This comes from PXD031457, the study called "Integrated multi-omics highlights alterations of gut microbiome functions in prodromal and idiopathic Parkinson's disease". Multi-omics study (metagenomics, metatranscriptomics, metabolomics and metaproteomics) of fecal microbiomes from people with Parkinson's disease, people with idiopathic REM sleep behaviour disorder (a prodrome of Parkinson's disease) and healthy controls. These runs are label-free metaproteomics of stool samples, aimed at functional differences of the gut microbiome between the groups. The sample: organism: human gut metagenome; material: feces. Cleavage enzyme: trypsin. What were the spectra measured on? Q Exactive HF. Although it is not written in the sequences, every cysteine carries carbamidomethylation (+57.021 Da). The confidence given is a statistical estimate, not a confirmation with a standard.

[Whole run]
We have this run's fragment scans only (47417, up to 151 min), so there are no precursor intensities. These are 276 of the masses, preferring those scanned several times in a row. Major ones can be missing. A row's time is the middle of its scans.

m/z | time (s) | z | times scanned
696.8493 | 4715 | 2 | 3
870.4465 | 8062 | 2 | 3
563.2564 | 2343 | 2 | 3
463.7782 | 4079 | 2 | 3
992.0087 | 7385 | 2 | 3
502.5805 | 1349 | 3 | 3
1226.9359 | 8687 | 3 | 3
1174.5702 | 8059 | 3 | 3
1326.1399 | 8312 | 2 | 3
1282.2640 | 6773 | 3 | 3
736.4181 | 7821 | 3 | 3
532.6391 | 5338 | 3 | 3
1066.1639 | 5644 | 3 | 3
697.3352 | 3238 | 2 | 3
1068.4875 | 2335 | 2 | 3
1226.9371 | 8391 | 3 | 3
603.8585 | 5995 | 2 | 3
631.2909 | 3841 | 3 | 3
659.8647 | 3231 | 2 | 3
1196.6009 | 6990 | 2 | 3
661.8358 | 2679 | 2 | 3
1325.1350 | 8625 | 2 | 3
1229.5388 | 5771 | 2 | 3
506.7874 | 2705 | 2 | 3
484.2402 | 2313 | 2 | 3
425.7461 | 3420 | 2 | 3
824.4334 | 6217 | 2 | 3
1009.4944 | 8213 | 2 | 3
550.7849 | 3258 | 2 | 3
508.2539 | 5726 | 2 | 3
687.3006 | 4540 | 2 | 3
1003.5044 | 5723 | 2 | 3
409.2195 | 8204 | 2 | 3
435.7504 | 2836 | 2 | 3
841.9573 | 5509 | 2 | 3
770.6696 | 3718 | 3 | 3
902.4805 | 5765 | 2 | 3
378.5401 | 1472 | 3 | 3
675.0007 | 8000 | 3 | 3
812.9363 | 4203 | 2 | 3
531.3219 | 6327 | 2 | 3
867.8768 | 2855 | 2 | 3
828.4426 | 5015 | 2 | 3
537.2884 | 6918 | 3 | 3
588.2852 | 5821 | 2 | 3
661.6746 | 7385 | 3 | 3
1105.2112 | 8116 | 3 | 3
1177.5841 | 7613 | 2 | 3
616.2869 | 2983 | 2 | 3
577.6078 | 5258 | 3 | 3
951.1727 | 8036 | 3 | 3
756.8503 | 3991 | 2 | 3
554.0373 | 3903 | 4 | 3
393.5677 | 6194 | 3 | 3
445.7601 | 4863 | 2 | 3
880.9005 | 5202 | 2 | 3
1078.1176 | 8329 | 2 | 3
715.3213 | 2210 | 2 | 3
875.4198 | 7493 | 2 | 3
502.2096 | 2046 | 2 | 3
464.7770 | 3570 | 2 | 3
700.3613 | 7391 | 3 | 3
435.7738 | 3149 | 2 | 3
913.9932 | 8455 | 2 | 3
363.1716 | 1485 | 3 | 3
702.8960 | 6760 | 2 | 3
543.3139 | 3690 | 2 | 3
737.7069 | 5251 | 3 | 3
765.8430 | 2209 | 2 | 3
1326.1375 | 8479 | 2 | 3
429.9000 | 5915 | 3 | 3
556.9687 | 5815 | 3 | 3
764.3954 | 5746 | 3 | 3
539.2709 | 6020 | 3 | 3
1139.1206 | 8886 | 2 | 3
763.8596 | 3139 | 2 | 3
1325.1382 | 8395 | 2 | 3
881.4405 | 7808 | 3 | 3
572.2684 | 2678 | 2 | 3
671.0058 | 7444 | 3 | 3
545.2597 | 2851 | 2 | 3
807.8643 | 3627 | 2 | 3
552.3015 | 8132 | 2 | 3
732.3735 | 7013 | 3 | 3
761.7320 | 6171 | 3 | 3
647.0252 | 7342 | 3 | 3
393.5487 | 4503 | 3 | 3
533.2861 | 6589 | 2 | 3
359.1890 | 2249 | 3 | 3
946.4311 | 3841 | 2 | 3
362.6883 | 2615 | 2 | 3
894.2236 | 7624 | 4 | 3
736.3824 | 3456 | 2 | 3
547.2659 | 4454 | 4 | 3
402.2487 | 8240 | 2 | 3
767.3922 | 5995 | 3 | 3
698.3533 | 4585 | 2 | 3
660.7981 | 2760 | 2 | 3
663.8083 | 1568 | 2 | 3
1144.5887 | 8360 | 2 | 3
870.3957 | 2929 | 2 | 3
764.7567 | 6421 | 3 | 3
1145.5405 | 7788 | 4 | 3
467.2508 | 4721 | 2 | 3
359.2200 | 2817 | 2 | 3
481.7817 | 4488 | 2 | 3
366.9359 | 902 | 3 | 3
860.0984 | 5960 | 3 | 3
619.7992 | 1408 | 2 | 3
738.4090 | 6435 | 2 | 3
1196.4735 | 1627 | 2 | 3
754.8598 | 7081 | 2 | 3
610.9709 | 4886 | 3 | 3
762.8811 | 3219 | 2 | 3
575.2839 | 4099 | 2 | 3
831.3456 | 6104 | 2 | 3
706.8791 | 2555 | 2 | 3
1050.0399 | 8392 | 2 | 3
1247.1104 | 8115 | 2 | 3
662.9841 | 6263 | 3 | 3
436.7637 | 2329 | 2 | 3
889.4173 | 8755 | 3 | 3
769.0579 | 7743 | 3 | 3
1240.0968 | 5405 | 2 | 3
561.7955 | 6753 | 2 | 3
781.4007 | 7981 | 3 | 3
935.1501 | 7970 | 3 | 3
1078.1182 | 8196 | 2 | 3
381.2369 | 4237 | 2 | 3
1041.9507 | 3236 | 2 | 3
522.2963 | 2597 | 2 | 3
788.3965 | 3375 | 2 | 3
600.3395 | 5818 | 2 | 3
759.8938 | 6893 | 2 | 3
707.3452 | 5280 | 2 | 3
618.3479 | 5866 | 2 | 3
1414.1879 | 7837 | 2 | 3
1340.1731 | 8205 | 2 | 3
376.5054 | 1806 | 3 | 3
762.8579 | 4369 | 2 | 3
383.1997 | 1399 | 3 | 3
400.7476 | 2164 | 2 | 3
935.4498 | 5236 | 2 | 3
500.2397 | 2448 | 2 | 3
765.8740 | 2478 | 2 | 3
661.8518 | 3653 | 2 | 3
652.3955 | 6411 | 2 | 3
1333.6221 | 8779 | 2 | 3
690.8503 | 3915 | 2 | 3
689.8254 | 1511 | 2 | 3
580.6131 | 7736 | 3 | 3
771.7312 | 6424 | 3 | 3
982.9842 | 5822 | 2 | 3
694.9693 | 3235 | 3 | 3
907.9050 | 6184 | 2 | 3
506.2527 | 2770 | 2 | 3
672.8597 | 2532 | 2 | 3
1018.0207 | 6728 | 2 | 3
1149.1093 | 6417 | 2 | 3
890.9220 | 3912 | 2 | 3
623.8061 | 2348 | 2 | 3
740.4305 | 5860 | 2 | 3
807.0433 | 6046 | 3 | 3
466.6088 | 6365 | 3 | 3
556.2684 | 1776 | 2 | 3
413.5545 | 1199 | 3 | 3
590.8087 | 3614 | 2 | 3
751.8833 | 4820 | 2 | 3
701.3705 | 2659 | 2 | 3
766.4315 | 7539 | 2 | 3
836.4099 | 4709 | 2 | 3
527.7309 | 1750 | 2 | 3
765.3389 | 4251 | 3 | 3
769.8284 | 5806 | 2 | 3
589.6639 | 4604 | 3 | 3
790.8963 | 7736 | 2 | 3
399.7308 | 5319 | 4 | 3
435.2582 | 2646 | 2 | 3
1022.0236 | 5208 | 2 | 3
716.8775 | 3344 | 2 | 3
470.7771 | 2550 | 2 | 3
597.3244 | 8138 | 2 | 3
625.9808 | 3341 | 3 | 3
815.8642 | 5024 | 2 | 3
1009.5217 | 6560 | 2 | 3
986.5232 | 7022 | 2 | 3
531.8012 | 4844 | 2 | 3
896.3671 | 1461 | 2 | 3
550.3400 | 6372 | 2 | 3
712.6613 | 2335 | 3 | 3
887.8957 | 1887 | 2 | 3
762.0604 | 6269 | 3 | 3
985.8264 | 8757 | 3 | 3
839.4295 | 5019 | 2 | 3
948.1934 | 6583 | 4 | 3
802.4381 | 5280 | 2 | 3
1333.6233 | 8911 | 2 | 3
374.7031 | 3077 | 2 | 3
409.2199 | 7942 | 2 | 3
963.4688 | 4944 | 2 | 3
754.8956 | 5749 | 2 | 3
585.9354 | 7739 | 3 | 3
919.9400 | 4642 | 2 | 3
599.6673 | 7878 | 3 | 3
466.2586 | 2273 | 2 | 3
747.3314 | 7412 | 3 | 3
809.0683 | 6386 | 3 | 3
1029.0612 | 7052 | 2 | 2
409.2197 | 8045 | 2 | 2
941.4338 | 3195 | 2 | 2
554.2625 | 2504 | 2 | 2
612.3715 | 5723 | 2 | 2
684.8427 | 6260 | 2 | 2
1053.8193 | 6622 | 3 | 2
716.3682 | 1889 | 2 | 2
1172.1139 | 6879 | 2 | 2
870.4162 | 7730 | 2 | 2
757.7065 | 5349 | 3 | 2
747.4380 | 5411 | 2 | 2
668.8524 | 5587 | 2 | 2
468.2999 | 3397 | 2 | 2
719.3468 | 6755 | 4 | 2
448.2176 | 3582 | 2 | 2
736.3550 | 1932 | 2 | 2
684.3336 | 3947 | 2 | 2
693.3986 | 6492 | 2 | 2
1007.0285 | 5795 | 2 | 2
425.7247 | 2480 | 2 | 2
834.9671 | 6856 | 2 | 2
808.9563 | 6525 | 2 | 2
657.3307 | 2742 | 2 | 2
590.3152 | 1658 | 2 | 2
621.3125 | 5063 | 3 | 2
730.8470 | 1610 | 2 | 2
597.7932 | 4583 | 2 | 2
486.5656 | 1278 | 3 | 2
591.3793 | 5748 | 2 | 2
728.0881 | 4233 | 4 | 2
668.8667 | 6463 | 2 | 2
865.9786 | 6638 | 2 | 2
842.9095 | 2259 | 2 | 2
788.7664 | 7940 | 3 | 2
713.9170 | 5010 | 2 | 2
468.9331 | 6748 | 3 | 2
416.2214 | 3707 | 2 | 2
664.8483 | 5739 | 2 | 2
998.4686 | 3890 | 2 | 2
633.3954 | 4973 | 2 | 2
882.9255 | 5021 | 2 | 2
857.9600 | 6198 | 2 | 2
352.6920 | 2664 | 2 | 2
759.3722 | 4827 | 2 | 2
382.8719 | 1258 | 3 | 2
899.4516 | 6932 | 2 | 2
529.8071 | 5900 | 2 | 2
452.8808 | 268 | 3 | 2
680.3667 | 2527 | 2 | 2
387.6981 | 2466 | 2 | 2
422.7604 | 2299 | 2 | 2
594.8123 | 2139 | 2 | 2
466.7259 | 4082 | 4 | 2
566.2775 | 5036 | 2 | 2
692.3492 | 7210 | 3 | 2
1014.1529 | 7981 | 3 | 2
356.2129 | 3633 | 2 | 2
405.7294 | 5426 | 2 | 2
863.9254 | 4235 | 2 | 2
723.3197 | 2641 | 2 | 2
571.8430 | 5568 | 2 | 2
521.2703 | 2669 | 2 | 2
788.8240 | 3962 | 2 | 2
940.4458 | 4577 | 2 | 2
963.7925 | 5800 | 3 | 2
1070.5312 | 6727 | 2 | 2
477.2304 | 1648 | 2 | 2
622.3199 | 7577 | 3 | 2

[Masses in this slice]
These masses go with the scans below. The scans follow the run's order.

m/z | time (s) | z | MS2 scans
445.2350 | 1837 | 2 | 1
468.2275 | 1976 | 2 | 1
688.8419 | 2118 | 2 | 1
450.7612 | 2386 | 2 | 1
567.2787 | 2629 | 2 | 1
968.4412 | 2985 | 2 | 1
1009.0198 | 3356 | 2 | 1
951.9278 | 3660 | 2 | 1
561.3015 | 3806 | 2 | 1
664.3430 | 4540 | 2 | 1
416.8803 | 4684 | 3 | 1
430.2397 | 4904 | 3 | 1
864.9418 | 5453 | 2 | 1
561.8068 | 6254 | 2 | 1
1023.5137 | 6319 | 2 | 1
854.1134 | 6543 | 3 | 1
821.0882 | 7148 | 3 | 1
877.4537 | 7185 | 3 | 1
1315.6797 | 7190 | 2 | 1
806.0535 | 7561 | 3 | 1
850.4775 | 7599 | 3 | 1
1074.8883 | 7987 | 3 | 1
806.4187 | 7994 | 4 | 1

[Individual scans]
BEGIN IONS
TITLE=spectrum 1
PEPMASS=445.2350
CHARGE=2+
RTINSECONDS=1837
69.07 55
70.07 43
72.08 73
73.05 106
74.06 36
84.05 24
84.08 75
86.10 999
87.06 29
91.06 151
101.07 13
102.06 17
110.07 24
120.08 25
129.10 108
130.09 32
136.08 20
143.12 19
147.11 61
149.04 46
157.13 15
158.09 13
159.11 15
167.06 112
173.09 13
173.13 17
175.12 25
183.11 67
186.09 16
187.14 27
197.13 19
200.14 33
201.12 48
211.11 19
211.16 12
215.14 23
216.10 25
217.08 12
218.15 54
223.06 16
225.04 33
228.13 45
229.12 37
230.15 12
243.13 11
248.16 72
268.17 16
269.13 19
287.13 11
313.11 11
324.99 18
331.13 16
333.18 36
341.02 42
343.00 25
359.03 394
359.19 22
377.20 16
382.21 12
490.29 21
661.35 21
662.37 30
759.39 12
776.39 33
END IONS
Candidate: IDTNLDAK (moderate, 65%)
Annotated peaks:
y1	147.11
y2	218.15
y3	333.18
y6	661.35
b2	229.12
y1-H2O	129.10
y1-NH3	130.09
y2-H2O	200.14
b2-H2O	211.11
a2	201.12
int(DTN-H2O)	313.11
int(DTN)	331.13
imm(T)	74.06
imm(K-NH3)	84.08
imm(L/I)	86.10
imm(N)	87.06

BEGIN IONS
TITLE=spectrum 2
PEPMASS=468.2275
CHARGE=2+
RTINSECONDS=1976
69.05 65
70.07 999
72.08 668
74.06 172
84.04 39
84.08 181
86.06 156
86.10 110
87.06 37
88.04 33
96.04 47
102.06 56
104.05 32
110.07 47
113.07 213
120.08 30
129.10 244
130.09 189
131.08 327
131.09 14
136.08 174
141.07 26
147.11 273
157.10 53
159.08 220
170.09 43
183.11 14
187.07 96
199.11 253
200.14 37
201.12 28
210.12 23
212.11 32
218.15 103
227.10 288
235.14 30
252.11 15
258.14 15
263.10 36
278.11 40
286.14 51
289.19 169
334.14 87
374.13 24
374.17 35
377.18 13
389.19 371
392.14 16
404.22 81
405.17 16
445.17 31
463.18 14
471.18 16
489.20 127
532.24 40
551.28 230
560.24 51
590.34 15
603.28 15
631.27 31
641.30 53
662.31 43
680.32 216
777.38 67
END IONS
Candidate: GTPEFDAAK (very high, 99%)
Annotated peaks:
y1	147.11
y2	218.15
y3	289.19
y4	404.22
y5	551.28
y6	680.32
y7	777.38
y7^2	389.19
b2	159.08
b5	532.24
y1-H2O	129.10
y1-NH3	130.09
y2-H2O	200.14
y2-NH3	201.12
y6-H2O	662.31
b2-H2O	141.07
a2	131.08
int(DA)	187.07
int(TP)	199.11
int(PE)	227.10
int(FD)	263.10
int(FDA)	334.14
int(PEF)	374.17
int(EFD)	392.14
int(EFDA)	463.18
int(PEFD)	489.20
int(PEFDA)	560.24
int(PEFDAA)	631.27
imm(P)	70.07
imm(T)	74.06
imm(E-H2O)	84.04
imm(K-NH3)	84.08
imm(D)	88.04
imm(E)	102.06
imm(F)	120.08

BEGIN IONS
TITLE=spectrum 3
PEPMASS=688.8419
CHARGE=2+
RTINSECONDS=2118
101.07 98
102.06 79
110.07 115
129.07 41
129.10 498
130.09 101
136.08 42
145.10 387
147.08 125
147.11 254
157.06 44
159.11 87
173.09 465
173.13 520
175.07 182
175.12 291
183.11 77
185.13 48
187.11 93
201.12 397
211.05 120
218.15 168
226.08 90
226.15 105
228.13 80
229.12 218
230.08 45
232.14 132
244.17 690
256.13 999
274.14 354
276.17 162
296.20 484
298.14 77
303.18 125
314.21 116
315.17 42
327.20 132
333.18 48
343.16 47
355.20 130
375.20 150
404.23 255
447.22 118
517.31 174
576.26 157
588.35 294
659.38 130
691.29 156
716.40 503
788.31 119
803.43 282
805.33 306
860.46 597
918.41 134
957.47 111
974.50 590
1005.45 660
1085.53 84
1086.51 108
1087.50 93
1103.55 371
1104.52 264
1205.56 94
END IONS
Candidate: SSVENGSGAALTAGR (very high, 99%)
Annotated peaks:
y1	175.12
y2	232.14
y3	303.18
y4	404.23
y5	517.31
y6	588.35
y7	659.38
y8	716.40
y9	803.43
y10	860.46
y11	974.50
y12	1103.55
b2	175.07
b3	274.14
y11-NH3	957.47
y12-H2O	1085.53
y12-NH3	1086.51
b2-H2O	157.06
b3-H2O	256.13
a2	147.08
int(GA-CO)	101.07
int(GA)	129.07
int(TA-CO)	145.10
int(SV-CO)	159.11
int(TA)	173.09
int(AL)	185.13
int(SV)	187.11
int(VE-CO)	201.12
int(VE)	229.12
int(VEN)	343.16
imm(E)	102.06

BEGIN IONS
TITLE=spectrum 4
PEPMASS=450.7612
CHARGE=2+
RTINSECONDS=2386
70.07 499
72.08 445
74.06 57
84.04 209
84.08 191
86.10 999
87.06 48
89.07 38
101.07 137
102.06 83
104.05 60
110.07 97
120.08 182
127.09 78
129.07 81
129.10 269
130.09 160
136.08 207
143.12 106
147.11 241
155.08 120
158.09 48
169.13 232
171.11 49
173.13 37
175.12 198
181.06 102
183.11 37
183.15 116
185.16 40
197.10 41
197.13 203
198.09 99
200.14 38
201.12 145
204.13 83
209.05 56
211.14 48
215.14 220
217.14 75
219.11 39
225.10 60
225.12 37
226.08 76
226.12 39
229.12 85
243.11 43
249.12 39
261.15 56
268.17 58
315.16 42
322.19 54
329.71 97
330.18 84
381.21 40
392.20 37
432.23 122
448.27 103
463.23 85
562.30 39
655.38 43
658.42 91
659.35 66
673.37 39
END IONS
Candidate: not identified

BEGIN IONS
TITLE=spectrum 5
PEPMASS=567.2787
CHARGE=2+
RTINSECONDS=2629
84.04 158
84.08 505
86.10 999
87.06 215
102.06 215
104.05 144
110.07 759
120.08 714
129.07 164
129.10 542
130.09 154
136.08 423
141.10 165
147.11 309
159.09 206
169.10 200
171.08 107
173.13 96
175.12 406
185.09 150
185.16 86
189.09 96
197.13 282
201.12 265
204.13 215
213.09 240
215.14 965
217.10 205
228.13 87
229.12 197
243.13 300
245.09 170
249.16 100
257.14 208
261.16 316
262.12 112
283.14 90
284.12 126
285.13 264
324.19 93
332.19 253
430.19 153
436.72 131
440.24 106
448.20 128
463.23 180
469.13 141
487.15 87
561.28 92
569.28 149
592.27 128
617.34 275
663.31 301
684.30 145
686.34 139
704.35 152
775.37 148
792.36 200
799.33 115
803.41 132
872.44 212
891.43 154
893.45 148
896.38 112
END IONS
Candidate: FNPALEEEGK (very high, 99%)
Annotated peaks:
y1	147.11
y2	204.13
y6	704.35
y7	775.37
y8	872.44
y8^2	436.72
b2	262.12
y1-H2O	129.10
y1-NH3	130.09
y6-H2O	686.34
b2-NH3	245.09
imm(E-H2O)	84.04
imm(K-NH3)	84.08
imm(L/I)	86.10
imm(N)	87.06
imm(E)	102.06
imm(F)	120.08

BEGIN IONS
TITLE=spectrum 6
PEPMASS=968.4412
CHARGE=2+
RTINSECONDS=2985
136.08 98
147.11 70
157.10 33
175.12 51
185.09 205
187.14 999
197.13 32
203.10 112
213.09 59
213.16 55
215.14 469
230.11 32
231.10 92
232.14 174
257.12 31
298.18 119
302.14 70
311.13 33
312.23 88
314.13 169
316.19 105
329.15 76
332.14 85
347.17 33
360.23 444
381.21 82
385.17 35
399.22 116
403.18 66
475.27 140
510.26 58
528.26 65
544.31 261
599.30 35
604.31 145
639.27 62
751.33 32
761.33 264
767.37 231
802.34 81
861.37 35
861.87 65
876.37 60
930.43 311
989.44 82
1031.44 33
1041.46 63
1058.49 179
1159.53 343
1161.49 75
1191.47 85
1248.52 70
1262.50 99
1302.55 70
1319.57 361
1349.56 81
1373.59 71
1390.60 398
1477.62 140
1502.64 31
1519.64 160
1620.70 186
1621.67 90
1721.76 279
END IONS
Candidate: TITTEACTQYYEDGRK (very high, 99%)
Annotated peaks:
y1	147.11
y3	360.23
y4	475.27
y5	604.31
y6	767.37
y7	930.43
y8	1058.49
y9	1159.53
y10	1319.57
y11	1390.60
y12	1519.64
y13	1620.70
y14	1721.76
y14^2	861.37
b2	215.14
b3	316.19
y8-NH3	1041.46
y10-NH3	1302.55
y11-NH3	1373.59
y12-NH3	1502.64
y12-H2O^2	751.33
y13-NH3^2	802.34
b2-H2O	197.13
b3-H2O	298.18
b4-H2O	399.22
b5-H2O	528.26
b6-H2O	599.30
b9-NH3	989.44
a2	187.14
int(TT-H2O)	185.09
int(TT)	203.10
int(TE-H2O)	213.09
int(TQ)	230.11
int(TE)	231.10
int(TEA)	302.14
int(TTE-H2O)	314.13
int(TTE)	332.14
int(TTEA)	403.18
imm(Y)	136.08
y14^2 13C	861.87

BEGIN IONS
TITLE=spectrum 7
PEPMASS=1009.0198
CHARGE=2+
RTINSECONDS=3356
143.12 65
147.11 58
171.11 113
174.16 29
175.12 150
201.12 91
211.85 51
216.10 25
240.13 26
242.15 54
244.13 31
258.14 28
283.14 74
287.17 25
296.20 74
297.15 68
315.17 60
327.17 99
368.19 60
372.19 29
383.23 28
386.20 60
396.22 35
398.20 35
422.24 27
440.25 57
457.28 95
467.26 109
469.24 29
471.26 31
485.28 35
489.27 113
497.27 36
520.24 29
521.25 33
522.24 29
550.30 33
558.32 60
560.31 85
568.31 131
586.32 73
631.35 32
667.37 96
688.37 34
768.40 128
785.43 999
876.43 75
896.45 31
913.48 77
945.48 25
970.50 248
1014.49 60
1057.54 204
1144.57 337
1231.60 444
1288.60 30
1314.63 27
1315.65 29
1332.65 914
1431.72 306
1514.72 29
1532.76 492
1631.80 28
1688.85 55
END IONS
Candidate: GLASGVTVTSSSGQPGAASQVR (very high, 99%)
Annotated peaks:
y1	175.12
y4	489.27
y5	560.31
y6	631.35
y7	688.37
y8	785.43
y9	913.48
y10	970.50
y11	1057.54
y12	1144.57
y13	1231.60
y14	1332.65
y15	1431.72
y16	1532.76
y18	1688.85
b2	171.11
b3	242.15
b5	386.20
b6	485.28
b7	586.32
y8-NH3	768.40
y9-NH3	896.45
y14-H2O	1314.63
b5-H2O	368.19
b6-H2O	467.26
b7-H2O	568.31
b8-H2O	667.37
a2	143.12
a6	457.28
a7	558.32
int(VT)	201.12
int(SQ)	216.10
int(GVT-H2O)	240.13
int(SGV)	244.13
int(GVT)	258.14
int(GQP)	283.14
int(PGAA)	297.15
int(SQV)	315.17

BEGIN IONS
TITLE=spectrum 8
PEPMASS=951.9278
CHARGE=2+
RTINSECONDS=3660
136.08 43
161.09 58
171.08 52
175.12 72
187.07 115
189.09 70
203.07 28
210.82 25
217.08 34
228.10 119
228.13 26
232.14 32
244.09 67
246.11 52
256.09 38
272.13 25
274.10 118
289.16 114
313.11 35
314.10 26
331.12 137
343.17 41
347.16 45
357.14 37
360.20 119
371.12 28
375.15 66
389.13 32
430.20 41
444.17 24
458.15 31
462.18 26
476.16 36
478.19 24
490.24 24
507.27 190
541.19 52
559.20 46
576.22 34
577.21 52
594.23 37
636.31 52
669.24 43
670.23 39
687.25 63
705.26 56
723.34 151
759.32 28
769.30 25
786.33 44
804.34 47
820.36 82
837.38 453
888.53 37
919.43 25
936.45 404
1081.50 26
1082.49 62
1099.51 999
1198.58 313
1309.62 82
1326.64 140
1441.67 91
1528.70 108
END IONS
Candidate: TSGESDQVYVNSEFAGGR (very high, 99%)
Annotated peaks:
y1	175.12
y2	232.14
y3	289.16
y4	360.20
y5	507.27
y6	636.31
y7	723.34
y8	837.38
y9	936.45
y10	1099.51
y11	1198.58
y12	1326.64
y13	1441.67
y14	1528.70
b2	189.09
b3	246.11
b4	375.15
b5	462.18
b6	577.21
b7	705.26
b8	804.34
y3-NH3	272.13
y5-NH3	490.24
y8-NH3	820.36
y9-NH3	919.43
y10-H2O	1081.50
y10-NH3	1082.49
y12-NH3	1309.62
b2-H2O	171.08
b3-H2O	228.10
b4-H2O	357.14
b5-H2O	444.17
b6-H2O	559.20
b7-H2O	687.25
b8-H2O	786.33
a2	161.09
a4	347.16
int(GE)	187.07
int(SD)	203.07
int(ES)	217.08
int(QV)	228.13
int(DQ)	244.09
int(SGE-H2O)	256.09
int(SGE)	274.10
int(SDQ-H2O)	313.11
int(SDQ)	331.12
int(GESD)	389.13
int(NSEF)	478.19
imm(Y)	136.08

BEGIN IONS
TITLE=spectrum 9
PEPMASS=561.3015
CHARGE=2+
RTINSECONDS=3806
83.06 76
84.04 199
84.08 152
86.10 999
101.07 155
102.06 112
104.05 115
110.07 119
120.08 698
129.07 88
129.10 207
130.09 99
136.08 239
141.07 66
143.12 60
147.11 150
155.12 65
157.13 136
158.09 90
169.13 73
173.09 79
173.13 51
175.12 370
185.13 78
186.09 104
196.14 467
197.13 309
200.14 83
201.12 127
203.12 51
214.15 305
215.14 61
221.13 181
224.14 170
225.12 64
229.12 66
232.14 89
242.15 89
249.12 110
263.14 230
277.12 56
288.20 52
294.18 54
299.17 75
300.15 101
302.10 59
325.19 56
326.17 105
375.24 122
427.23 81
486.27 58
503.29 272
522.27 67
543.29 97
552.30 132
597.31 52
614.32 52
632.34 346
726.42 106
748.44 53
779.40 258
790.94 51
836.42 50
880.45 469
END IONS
Candidate: QLTFEQSLR (very high, 99%)
Annotated peaks:
y1	175.12
y2	288.20
y3	375.24
y4	503.29
y5	632.34
y6	779.40
y7	880.45
b2	242.15
y1-NH3	158.09
y4-NH3	486.27
y5-H2O	614.32
b2-H2O	224.14
b2-NH3	225.12
b3-H2O	325.19
b3-NH3	326.17
a1	101.07
a2	214.15
prec-H2O^2	552.30
int(SL-CO)	173.13
int(LT-H2O)	197.13
int(SL)	201.12
int(LT)	215.14
int(TF-CO)	221.13
int(TF)	249.12
int(FE)	277.12
imm(E-H2O)	84.04
imm(L/I)	86.10
imm(E)	102.06
imm(F)	120.08

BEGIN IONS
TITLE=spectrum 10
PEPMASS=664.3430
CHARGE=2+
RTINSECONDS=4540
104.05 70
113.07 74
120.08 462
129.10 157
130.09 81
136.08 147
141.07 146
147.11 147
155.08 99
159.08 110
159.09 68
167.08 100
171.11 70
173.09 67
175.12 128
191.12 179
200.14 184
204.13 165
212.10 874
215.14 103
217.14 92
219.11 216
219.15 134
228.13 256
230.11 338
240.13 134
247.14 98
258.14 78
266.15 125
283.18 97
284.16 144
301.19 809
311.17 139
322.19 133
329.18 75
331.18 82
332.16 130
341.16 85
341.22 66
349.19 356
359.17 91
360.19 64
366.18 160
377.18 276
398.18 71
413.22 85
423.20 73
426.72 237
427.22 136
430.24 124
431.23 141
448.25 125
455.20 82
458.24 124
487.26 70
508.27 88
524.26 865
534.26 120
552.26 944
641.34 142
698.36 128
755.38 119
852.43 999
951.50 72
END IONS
Candidate: GTAFVPGGPGWPGK (very high, 99%)
Annotated peaks:
y1	147.11
y2	204.13
y3	301.19
y4	487.26
y6	641.34
y7	698.36
y8	755.38
y9	852.43
y9^2	426.72
y10	951.50
b2	159.08
b3	230.11
b4	377.18
y1-H2O	129.10
y1-NH3	130.09
y3-H2O	283.18
y3-NH3	284.16
b2-H2O	141.07
b3-H2O	212.10
b4-H2O	359.17
b5-H2O	458.24
a4	349.19
int(PG)	155.08
int(TA)	173.09
int(AF-CO)	191.12
int(AF)	219.11
int(FV-CO)	219.15
int(FV)	247.14
int(VPGG)	311.17
int(PGW)	341.16
int(PGGPG)	366.18
int(GPGW)	398.18
int(PGGPGW)	552.26
imm(F)	120.08
imm(W)	159.09

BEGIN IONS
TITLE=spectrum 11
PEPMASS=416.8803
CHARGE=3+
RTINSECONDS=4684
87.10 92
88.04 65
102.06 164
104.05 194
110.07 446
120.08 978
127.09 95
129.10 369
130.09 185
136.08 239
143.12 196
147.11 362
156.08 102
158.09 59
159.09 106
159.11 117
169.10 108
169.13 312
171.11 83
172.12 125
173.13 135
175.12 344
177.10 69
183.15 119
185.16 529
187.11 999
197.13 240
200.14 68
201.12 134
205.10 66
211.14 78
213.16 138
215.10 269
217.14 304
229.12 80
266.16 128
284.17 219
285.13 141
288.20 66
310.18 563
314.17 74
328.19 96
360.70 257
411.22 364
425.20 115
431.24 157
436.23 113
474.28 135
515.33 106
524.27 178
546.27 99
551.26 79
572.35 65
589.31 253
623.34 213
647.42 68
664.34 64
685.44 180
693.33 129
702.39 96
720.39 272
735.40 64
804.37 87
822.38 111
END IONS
Candidate: LVDVEFDFHK (very high, 99%)
Annotated peaks:
y1	147.11
y2	284.17
y3	431.24
y4	546.27
y5	693.33
y6	822.38
b2	213.16
b3	328.19
y1-H2O	129.10
y1-NH3	130.09
y2-H2O	266.16
y6-H2O	804.37
b3-H2O	310.18
a2	185.16
int(VDV)	314.17
imm(D)	88.04
imm(E)	102.06
imm(H)	110.07
imm(F)	120.08

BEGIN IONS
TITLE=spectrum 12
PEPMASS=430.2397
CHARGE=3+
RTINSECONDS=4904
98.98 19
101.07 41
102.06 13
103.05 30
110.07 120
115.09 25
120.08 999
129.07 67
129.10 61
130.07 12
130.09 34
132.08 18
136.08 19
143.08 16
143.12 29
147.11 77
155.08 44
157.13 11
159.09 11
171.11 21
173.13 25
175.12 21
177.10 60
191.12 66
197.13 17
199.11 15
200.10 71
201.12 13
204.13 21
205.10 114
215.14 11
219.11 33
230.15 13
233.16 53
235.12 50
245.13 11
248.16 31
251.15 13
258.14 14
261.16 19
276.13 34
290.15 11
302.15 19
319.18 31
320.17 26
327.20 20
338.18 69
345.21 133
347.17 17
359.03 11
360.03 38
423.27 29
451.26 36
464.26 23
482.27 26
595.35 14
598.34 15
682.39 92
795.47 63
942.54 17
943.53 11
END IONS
Candidate: FGAAFLSLHPTK (very high, 99%)
Annotated peaks:
y1	147.11
y2	248.16
y3	345.21
y4	482.27
y5	595.35
y6	682.39
y7	795.47
y8	942.54
b2	205.10
b3	276.13
b4	347.17
y1-H2O	129.10
y1-NH3	130.09
y2-H2O	230.15
y3-H2O	327.20
y4-H2O	464.26
a2	177.10
a4	319.18
int(GA-CO)	101.07
int(AA-CO)	115.09
int(GA)	129.07
int(AA)	143.08
int(PT-CO)	171.11
int(LS-CO)	173.13
int(AF-CO)	191.12
int(PT)	199.11
int(GAA)	200.10
int(LS)	201.12
int(AF)	219.11
int(FL-CO)	233.16
int(HP)	235.12
int(LH)	251.15
int(FL)	261.16
int(AAF)	290.15
int(SLH-H2O)	320.17
int(SLH)	338.18
int(LSLH)	451.26
imm(H)	110.07
imm(F)	120.08

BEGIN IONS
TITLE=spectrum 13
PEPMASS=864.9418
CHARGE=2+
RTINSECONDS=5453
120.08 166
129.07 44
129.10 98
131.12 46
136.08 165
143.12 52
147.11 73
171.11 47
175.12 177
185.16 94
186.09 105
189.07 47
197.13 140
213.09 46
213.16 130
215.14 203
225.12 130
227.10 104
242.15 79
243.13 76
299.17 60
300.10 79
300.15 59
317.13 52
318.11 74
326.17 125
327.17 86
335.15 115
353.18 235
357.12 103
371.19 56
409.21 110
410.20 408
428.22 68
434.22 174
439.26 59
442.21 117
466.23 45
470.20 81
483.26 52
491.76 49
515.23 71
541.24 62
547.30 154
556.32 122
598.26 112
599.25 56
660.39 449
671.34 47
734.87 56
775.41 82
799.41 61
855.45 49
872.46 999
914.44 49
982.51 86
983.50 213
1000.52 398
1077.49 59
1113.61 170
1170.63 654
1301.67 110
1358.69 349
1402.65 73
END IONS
Candidate: ELQGMGIQPDIIVCR (very high, 99%)
Annotated peaks:
y1	175.12
y2	335.15
y3	434.22
y4	547.30
y5	660.39
y6	775.41
y7	872.46
y8	1000.52
y9	1113.61
y10	1170.63
y11	1301.67
y12	1358.69
b2	243.13
b3	371.19
b4	428.22
y8-H2O	982.51
y8-NH3	983.50
y8-H2O^2	491.76
y12-NH3^2	671.34
y13-H2O^2	734.87
b2-H2O	225.12
b3-H2O	353.18
b4-H2O	410.20
b5-H2O	541.24
b6-H2O	598.26
b6-NH3	599.25
a2	215.14
int(GI-CO)	143.12
int(GI)	171.11
int(IV-CO)	185.16
int(QG)	186.09
int(GM)	189.07
int(PD)	213.09
int(IV)	213.16
int(LQ)	242.15
int(LQG)	299.17
int(QGM)	317.13
int(PDI)	326.17
int(PDII)	439.26

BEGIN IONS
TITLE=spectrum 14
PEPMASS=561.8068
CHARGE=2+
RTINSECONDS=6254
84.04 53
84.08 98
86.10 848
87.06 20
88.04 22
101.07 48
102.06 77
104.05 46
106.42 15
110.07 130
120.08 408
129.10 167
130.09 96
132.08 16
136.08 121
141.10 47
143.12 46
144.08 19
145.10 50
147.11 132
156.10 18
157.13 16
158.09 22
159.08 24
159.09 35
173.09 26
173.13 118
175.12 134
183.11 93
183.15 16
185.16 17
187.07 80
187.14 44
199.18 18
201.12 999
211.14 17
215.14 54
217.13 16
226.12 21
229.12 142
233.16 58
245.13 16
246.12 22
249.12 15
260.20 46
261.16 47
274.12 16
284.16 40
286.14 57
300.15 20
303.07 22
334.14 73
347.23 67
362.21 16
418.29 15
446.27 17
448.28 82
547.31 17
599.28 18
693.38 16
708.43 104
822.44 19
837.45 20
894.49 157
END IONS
Candidate: DLGEFLTSIK (high, 90%)
Annotated peaks:
y1	147.11
y2	260.20
y3	347.23
y4	448.28
y6	708.43
y8	894.49
b2	229.12
b3	286.14
y1-H2O	129.10
y1-NH3	130.09
a1	88.04
a2	201.12
int(GE-CO)	159.08
int(GE)	187.07
int(LT-CO)	187.14
int(LT)	215.14
int(FL-CO)	233.16
int(FL)	261.16
int(LGE)	300.15
int(GEF)	334.14
int(FLT)	362.21
imm(E-H2O)	84.04
imm(K-NH3)	84.08
imm(L/I)	86.10
imm(E)	102.06
imm(F)	120.08

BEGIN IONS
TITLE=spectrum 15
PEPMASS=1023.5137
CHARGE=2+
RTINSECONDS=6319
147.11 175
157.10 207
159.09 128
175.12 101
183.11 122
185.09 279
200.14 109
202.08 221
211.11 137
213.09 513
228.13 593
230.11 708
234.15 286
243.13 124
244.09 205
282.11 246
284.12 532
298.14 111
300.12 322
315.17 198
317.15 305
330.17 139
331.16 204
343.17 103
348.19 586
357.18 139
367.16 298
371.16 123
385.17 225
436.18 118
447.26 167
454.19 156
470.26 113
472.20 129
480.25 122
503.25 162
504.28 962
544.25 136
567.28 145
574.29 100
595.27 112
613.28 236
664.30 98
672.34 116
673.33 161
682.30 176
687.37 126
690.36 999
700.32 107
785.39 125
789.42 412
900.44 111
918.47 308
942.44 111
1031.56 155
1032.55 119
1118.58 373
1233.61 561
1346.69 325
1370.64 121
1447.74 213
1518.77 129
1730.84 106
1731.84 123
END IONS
Candidate: INSPDATLDSLEVWGVNSK with an M+1 precursor (very high, 99%)
Annotated peaks:
y1	147.11
y2	234.15
y3	348.19
y4	447.26
y5	504.28
y6	690.36
y7	789.42
y8	918.47
y9	1031.56
y10	1118.58
y11	1233.61
y12	1346.69
y13	1447.74
y14	1518.77
y16	1730.84
b2	228.13
b3	315.17
y3-NH3	331.16
y6-H2O	672.34
y6-NH3	673.33
b2-NH3	211.11
b3-NH3	298.14
b7-NH3	682.30
a2	200.14
int(GV)	157.10
int(SP)	185.09
int(NS)	202.08
int(PD)	213.09
int(LE)	243.13
int(SPD-H2O)	282.11
int(PDA)	284.12
int(SPD)	300.12
int(SPDA)	371.16
int(PDAT)	385.17
int(PDATLD)	613.28
imm(W)	159.09
y16 13C	1731.84

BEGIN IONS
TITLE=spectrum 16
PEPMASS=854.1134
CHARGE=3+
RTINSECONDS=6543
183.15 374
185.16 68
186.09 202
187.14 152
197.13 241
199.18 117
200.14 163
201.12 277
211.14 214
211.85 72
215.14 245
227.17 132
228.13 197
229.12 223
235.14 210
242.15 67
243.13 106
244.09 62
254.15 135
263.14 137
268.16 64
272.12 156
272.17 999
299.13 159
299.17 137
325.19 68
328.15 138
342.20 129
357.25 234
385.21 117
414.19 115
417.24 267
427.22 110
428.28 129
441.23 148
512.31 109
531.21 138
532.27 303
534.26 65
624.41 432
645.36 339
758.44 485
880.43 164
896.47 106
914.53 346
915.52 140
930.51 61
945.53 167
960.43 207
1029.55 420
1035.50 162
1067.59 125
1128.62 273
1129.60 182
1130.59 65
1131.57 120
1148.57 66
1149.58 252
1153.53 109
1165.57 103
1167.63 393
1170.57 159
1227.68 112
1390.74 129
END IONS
Candidate: GASTLSSNNQPIYVVDGVILDNGVK (high, 90%)
Annotated peaks:
y4	417.24
y5	532.27
y6	645.36
y7	758.44
y9	914.53
y10	1029.55
y11	1128.62
y12	1227.68
y13	1390.74
b10	960.43
b12	1170.57
b4-H2O	299.13
b12-NH3	1153.53
int(VDG)	272.12
int(ILD)	342.20
int(DGVI)	385.21

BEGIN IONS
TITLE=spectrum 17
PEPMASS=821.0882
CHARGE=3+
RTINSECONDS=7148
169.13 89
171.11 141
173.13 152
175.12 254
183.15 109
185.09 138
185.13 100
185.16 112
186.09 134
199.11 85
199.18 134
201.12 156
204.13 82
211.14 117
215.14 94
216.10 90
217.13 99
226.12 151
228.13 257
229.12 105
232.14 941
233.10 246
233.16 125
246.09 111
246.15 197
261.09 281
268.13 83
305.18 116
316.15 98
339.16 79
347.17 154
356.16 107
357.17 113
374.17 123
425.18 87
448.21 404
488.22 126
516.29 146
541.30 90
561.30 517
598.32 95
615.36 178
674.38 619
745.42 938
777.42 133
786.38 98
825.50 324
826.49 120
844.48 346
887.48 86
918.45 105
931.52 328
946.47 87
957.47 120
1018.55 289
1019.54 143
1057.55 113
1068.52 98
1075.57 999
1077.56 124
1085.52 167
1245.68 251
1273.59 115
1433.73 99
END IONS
Candidate: EMLNPTSAIAGMGLGSSVALITDGR (very high, 99%)
Annotated peaks:
y1	175.12
y2	232.14
y3	347.17
y4	448.21
y5	561.30
y6	674.38
y7	745.42
y8	844.48
y9	931.52
y10	1018.55
y11	1075.57
y13	1245.68
y15	1433.73
b2	261.09
b3	374.17
b4	488.22
b9	957.47
b13	1273.59
y4-NH3^2	216.10
b3-H2O	356.16
a2	233.10
int(GL)	171.11
int(AI)	185.13
int(PT)	199.11
int(IT)	215.14
int(LN)	228.13
int(GMG)	246.09
int(PTSAIA)	541.30

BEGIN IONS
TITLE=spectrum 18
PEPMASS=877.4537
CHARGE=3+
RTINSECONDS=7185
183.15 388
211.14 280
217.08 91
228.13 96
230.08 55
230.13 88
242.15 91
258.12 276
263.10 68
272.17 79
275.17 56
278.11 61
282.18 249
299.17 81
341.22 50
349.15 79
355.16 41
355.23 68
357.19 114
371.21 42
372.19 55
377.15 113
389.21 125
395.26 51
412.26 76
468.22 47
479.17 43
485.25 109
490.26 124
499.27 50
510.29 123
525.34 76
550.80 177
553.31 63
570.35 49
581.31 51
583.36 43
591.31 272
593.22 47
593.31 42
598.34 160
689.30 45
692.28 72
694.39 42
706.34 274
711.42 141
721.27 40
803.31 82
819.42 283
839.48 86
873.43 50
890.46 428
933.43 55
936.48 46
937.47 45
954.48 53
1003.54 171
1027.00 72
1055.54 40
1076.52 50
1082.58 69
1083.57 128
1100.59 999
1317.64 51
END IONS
Candidate: WAVQLLQSEFDNVPLALDTTNQK (very high, 99%)
Annotated peaks:
y2	275.17
y3	389.21
y4	490.26
y5	591.31
y6	706.34
y7	819.42
y8	890.46
y9	1003.54
y10	1100.59
y10^2	550.80
b2	258.12
b3	357.19
b4	485.25
b5	598.34
b6	711.42
b7	839.48
b9	1055.54
b11	1317.64
y3-NH3	372.19
y6-NH3	689.30
y8-NH3	873.43
y10-H2O	1082.58
y10-NH3	1083.57
b4-NH3	468.22
b5-NH3	581.31
b6-NH3	694.39
a2	230.13
int(PL-CO)	183.15
int(PL)	211.14
int(SE)	217.08
int(VQ)	228.13
int(DN)	230.08
int(QL)	242.15
int(FD)	263.10
int(PLA)	282.18
int(AVQ)	299.17
int(VQL)	341.22
int(QLL)	355.23
int(FDN)	377.15
int(PLAL)	395.26
int(AVQL)	412.26
int(SEFD)	479.17
int(PLALD)	510.29

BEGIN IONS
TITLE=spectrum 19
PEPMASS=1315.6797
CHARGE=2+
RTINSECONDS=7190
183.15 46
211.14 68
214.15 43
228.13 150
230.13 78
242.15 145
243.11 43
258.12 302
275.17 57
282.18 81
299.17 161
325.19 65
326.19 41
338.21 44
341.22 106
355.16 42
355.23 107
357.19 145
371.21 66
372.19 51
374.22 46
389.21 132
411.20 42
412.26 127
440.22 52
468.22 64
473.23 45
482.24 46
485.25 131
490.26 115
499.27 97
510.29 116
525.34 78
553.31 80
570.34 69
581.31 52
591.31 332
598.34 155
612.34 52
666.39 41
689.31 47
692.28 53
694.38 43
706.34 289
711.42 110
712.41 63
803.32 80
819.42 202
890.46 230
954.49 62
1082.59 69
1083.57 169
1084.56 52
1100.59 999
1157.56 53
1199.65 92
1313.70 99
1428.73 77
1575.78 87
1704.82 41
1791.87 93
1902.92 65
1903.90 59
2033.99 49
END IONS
Same neutral mass as scan 18, in a different charge state and at about the same time. Recurring here: that scan's y2, y3, y4, y5, y6, y7, y8 and y10.
Candidate: WAVQLLQSEFDNVPLALDTTNQK (very high, 99%)
Annotated peaks:
y2	275.17
y3	389.21
y4	490.26
y5	591.31
y6	706.34
y7	819.42
y8	890.46
y10	1100.59
y11	1199.65
y12	1313.70
y13	1428.73
y16	1791.87
b2	258.12
b3	357.19
b4	485.25
b5	598.34
b6	711.42
y3-H2O	371.21
y3-NH3	372.19
y4-NH3	473.23
y6-NH3	689.31
y10-H2O	1082.59
y10-NH3	1083.57
y17-NH3	1902.92
b4-NH3	468.22
b5-NH3	581.31
b6-NH3	694.38
a2	230.13
a5	570.34
int(PL-CO)	183.15
int(PL)	211.14
int(QL-CO)	214.15
int(VQ)	228.13
int(QL)	242.15
int(NQ)	243.11
int(PLA)	282.18
int(AVQ)	299.17
int(VQL)	341.22
int(QLL)	355.23
int(AVQL)	412.26
int(PLALD)	510.29

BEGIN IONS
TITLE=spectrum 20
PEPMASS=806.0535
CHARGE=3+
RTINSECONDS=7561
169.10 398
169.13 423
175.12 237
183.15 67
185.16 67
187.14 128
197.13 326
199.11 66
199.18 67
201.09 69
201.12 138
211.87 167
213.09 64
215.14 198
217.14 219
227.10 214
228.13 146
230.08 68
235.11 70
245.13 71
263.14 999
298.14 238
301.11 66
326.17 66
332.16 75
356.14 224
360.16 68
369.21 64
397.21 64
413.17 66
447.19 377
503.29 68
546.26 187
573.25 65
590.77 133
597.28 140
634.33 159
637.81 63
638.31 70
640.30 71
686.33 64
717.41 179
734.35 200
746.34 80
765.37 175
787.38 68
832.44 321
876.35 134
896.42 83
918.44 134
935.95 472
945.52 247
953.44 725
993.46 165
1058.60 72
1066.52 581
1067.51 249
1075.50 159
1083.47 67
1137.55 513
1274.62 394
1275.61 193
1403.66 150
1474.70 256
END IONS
Candidate: VPAYDPEAVAEHAIGMMMTLNR (very high, 99%)
Annotated peaks:
y1	175.12
y4	503.29
y5	634.33
y6	765.37
y7	896.42
y8	953.44
y9	1066.52
y10	1137.55
y11	1274.62
y11^2	637.81
y12	1403.66
y13	1474.70
y14^2	787.38
y17^2	935.95
y18^2	993.46
b2	197.13
b5	546.26
b12^2	640.30
a2	169.13
int(PA)	169.10
int(TL-CO)	187.14
int(PE-CO)	199.11
int(EA)	201.09
int(DP)	213.09
int(TL)	215.14
int(PE)	227.10
int(LN)	228.13
int(AY)	235.11
int(PEA)	298.14
int(PAY)	332.16
int(PEAV)	397.21
int(DPEA)	413.17
int(PAYD)	447.19
int(PEAVAE)	597.28
y11^2 13C	638.31

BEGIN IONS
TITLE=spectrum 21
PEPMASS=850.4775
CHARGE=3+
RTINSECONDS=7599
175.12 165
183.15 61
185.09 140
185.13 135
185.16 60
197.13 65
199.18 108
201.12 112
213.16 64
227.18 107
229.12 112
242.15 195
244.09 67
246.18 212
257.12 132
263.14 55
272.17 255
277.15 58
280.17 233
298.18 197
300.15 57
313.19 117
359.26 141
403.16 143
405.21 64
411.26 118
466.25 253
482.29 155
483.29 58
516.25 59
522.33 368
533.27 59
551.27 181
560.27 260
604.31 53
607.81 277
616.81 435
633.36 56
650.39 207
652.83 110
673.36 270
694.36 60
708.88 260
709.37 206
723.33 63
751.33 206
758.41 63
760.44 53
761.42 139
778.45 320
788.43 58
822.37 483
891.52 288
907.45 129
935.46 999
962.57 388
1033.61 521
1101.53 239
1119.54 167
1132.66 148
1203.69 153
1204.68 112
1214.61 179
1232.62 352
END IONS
Candidate: GVDENHVAIPSLLAVAALQQYLVK with an M+1 precursor (very high, 99%)
Annotated peaks:
y2	246.18
y3	359.26
y4	522.33
y5	650.39
y6	778.45
y7	891.52
y8	962.57
y9	1033.61
y10	1132.66
y11	1203.69
b7	751.33
b8	822.37
b9	935.46
b11	1119.54
b11^2	560.27
b12	1232.62
b12^2	616.81
b13^2	673.36
b14^2	708.88
b15^2	758.41
y5-NH3	633.36
y6-NH3	761.42
b11-H2O	1101.53
b11-H2O^2	551.27
b12-H2O	1214.61
b12-H2O^2	607.81
int(PS)	185.09
int(AI)	185.13
int(LV-CO)	185.16
int(LL-CO)	199.18
int(SL)	201.12
int(LV)	213.16
int(LL)	227.18
int(LQ)	242.15
int(EN)	244.09
int(QQ)	257.12
int(YL)	277.15
int(IPS-H2O)	280.17
int(IPS)	298.18
int(ALQ)	313.19
int(QYL)	405.21
int(IPSL)	411.26
int(PSLLA)	482.29
int(LQQY)	533.27

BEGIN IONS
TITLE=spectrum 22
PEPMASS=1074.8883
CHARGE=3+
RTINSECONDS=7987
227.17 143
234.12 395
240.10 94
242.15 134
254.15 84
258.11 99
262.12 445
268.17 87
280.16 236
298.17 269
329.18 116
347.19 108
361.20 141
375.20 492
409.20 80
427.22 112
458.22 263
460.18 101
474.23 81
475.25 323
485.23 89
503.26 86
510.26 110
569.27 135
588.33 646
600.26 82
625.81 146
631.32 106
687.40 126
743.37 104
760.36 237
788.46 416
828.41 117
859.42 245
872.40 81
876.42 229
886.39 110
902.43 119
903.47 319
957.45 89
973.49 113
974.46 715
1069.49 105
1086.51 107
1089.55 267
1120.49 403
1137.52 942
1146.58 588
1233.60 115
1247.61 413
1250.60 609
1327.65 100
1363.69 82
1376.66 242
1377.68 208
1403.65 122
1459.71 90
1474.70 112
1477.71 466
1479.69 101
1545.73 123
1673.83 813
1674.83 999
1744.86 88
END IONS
Candidate: NFIQQEVDYILLAPVTETGWDTVLQEAK with an M+2 precursor (very high, 99%)
Annotated peaks:
y3	347.19
y4	475.25
y5	588.33
y6	687.40
y7	788.46
y8	903.47
y9	1089.55
y10	1146.58
y11	1247.61
y12	1376.66
y13	1477.71
y15	1673.83
y16	1744.86
b2	262.12
b3	375.20
b4	503.26
b5	631.32
b6	760.36
b7	859.42
b8	974.46
b9	1137.52
b10	1250.60
b11	1363.69
y3-H2O	329.18
y4-NH3	458.22
y13-H2O	1459.71
y15-H2O^2	828.41
b9-NH3	1120.49
a2	234.12
int(IL)	227.17
int(QE-H2O)	240.10
int(IQ)	242.15
int(QE)	258.11
int(APV)	268.17
int(PVT-H2O)	280.16
int(PVT)	298.17
int(PVTE)	427.22
y15 13C	1674.83

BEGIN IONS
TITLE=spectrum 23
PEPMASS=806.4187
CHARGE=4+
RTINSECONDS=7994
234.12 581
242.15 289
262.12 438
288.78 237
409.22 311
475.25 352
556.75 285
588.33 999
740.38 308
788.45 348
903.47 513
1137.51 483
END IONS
Candidate: NFIQQEVDYILLAPVTETGWDTVLQEAK with an M+2 precursor (low, 60%)
Annotated peaks:
y4	475.25
y5	588.33
y7	788.45
y8	903.47
b2	262.12
b9	1137.51
a2	234.12
int(IQ)	242.15

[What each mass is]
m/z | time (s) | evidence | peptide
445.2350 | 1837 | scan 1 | IDTNLDAK (uncertain)
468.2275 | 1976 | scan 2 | GTPEFDAAK
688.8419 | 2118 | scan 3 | SSVENGSGAALTAGR
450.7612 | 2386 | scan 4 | no label
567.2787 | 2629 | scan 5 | FNPALEEEGK
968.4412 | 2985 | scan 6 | TITTEACTQYYEDGRK
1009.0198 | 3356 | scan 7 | GLASGVTVTSSSGQPGAASQVR
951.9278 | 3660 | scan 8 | TSGESDQVYVNSEFAGGR
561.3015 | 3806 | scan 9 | QLTFEQSLR
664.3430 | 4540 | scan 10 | GTAFVPGGPGWPGK
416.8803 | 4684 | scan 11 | LVDVEFDFHK
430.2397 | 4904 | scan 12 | FGAAFLSLHPTK
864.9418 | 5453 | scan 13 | ELQGMGIQPDIIVCR
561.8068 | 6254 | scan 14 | DLGEFLTSIK
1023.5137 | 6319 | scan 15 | INSPDATLDSLEVWGVNSK with an M+1 precursor
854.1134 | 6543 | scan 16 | GASTLSSNNQPIYVVDGVILDNGVK
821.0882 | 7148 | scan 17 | EMLNPTSAIAGMGLGSSVALITDGR
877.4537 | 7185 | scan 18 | WAVQLLQSEFDNVPLALDTTNQK
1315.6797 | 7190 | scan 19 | WAVQLLQSEFDNVPLALDTTNQK
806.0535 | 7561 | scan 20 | VPAYDPEAVAEHAIGMMMTLNR
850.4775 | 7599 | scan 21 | GVDENHVAIPSLLAVAALQQYLVK with an M+1 precursor
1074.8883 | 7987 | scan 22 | NFIQQEVDYILLAPVTETGWDTVLQEAK with an M+2 precursor
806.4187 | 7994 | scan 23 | NFIQQEVDYILLAPVTETGWDTVLQEAK with an M+2 precursor (uncertain)